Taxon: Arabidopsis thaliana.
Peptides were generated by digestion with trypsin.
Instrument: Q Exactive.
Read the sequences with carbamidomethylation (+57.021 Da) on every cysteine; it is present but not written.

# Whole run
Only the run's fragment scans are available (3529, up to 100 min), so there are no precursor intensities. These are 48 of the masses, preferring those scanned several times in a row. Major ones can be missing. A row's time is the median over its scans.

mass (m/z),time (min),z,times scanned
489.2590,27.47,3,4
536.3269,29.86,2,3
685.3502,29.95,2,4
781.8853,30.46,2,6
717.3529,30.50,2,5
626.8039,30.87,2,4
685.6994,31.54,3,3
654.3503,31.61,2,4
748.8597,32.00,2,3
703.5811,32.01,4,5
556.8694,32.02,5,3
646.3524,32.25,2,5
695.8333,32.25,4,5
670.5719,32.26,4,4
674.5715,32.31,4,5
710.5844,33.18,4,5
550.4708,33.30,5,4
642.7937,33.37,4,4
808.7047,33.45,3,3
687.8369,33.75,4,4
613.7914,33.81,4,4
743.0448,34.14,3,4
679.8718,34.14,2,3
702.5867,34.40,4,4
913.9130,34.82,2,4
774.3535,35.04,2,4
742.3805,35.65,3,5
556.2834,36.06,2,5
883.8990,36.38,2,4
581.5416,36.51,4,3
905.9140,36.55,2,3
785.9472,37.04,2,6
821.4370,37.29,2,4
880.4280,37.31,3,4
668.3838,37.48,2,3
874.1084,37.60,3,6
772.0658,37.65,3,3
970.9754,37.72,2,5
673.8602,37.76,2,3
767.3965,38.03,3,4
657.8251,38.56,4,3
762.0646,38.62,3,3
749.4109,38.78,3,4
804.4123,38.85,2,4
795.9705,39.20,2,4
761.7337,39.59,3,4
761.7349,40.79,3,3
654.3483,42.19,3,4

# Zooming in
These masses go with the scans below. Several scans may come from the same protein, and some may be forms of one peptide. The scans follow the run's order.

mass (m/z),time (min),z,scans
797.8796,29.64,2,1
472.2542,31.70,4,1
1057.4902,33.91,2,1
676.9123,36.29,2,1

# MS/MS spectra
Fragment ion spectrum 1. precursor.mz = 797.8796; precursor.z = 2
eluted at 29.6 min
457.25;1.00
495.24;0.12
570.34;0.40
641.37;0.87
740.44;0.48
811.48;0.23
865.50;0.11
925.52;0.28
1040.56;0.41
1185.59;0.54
Peak identities: 457.25 = y3; 570.34 = y4; 641.37 = y5
Assignment: EEYGQTVM[+15.9949]AIFYK 0.90
Source protein: ADP-ribosyl cyclase/cyclic ADP-ribose hydrolase (AXX17_At5g10950, A0A178UI46)

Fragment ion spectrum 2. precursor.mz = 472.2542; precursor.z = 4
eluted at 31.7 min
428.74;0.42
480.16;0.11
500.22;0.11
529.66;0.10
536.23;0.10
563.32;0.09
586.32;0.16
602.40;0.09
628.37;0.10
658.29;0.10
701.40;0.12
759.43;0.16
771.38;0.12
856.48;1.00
Peak identities: 759.43 = y7; 856.48 = y8; 428.74 = y8++; 628.37 = y12++; 500.22 = internal-SQHF
Assignment: MSQHFASLKPGDVLEVK 0.60
Source protein: NADH-cytochrome b5 reductase-like protein (CBR2, P83291), if the peptide is right

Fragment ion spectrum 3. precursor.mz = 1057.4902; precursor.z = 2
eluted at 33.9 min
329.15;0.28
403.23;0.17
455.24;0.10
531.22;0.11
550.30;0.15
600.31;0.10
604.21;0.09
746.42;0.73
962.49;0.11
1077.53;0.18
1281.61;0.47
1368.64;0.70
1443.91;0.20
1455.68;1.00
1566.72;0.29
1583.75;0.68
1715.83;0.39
Peak identities: 403.23 = y4; 550.30 = y5; 746.42 = y7; 962.49 = y9; 1077.53 = y10; 1281.61 = y12; 1368.64 = y13; 1455.68 = y14; 1583.75 = y15; 329.15 = b3; 531.22 = b5; 1566.72 = y15-NH3
Assignment: AQEAMQSSGFDSEPVFNAAK 0.90
Source protein: Calcium sensing receptor, chloroplastic (CAS, Q9FN48)

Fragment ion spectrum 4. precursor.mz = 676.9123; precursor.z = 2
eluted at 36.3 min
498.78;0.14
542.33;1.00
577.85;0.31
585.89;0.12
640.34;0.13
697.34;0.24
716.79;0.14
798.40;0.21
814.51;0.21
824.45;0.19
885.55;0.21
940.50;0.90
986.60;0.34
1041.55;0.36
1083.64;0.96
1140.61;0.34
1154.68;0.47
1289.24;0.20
Peak identities: 814.51 = y7; 885.55 = y8; 986.60 = y9; 1083.64 = y10; 542.33 = y10++; 1154.68 = y11; 577.85 = y11++; 640.34 = internal-PTAEQI
Assignment: VVAPTAEQILAIK 0.90
Source protein: U2 small nuclear ribonucleoprotein A' (U2A', P43333)

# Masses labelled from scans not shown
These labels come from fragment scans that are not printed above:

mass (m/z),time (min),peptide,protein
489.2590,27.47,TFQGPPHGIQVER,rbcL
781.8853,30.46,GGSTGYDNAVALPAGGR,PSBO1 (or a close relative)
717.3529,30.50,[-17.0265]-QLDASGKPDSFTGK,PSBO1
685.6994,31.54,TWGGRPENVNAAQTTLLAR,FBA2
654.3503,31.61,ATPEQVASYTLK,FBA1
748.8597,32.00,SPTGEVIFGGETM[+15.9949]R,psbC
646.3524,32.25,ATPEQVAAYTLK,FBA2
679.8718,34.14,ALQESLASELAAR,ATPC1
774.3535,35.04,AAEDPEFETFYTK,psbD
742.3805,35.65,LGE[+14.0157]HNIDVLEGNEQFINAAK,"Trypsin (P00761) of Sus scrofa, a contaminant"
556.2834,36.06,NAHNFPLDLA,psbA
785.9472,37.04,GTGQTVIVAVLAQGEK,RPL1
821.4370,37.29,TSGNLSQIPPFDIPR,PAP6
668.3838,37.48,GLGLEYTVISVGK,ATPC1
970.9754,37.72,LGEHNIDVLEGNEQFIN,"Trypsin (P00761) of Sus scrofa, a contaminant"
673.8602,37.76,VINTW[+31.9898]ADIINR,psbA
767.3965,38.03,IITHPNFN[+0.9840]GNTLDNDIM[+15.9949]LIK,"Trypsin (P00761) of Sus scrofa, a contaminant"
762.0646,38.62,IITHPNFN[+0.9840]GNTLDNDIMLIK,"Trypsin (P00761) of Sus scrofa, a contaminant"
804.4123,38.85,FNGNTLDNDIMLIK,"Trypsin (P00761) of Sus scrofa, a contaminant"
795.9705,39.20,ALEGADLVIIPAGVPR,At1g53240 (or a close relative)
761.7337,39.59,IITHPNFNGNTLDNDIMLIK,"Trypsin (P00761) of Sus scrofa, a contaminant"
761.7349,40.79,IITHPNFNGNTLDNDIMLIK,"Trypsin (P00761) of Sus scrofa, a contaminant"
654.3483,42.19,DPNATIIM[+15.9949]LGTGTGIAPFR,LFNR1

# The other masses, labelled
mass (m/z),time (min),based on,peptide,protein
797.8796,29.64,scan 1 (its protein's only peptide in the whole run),EEYGQTVM[+15.9949]AIFYK,ADP-ribosyl cyclase/cyclic ADP-ribose hydrolase (A0A178UI46) (rests on one peptide)
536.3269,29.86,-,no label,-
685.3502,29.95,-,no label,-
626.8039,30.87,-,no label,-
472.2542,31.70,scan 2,MSQHFASLKPGDVLEVK (uncertain),"CBR2, if the peptide is right"
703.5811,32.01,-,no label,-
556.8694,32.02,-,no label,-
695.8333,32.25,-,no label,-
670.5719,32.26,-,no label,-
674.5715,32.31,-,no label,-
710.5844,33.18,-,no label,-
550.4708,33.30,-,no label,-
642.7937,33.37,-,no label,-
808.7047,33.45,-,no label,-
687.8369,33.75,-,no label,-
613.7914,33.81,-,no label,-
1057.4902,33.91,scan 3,AQEAMQSSGFDSEPVFNAAK,CAS
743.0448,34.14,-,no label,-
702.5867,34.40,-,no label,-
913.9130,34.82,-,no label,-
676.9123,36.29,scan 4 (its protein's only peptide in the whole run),VVAPTAEQILAIK,U2A' (rests on one peptide)
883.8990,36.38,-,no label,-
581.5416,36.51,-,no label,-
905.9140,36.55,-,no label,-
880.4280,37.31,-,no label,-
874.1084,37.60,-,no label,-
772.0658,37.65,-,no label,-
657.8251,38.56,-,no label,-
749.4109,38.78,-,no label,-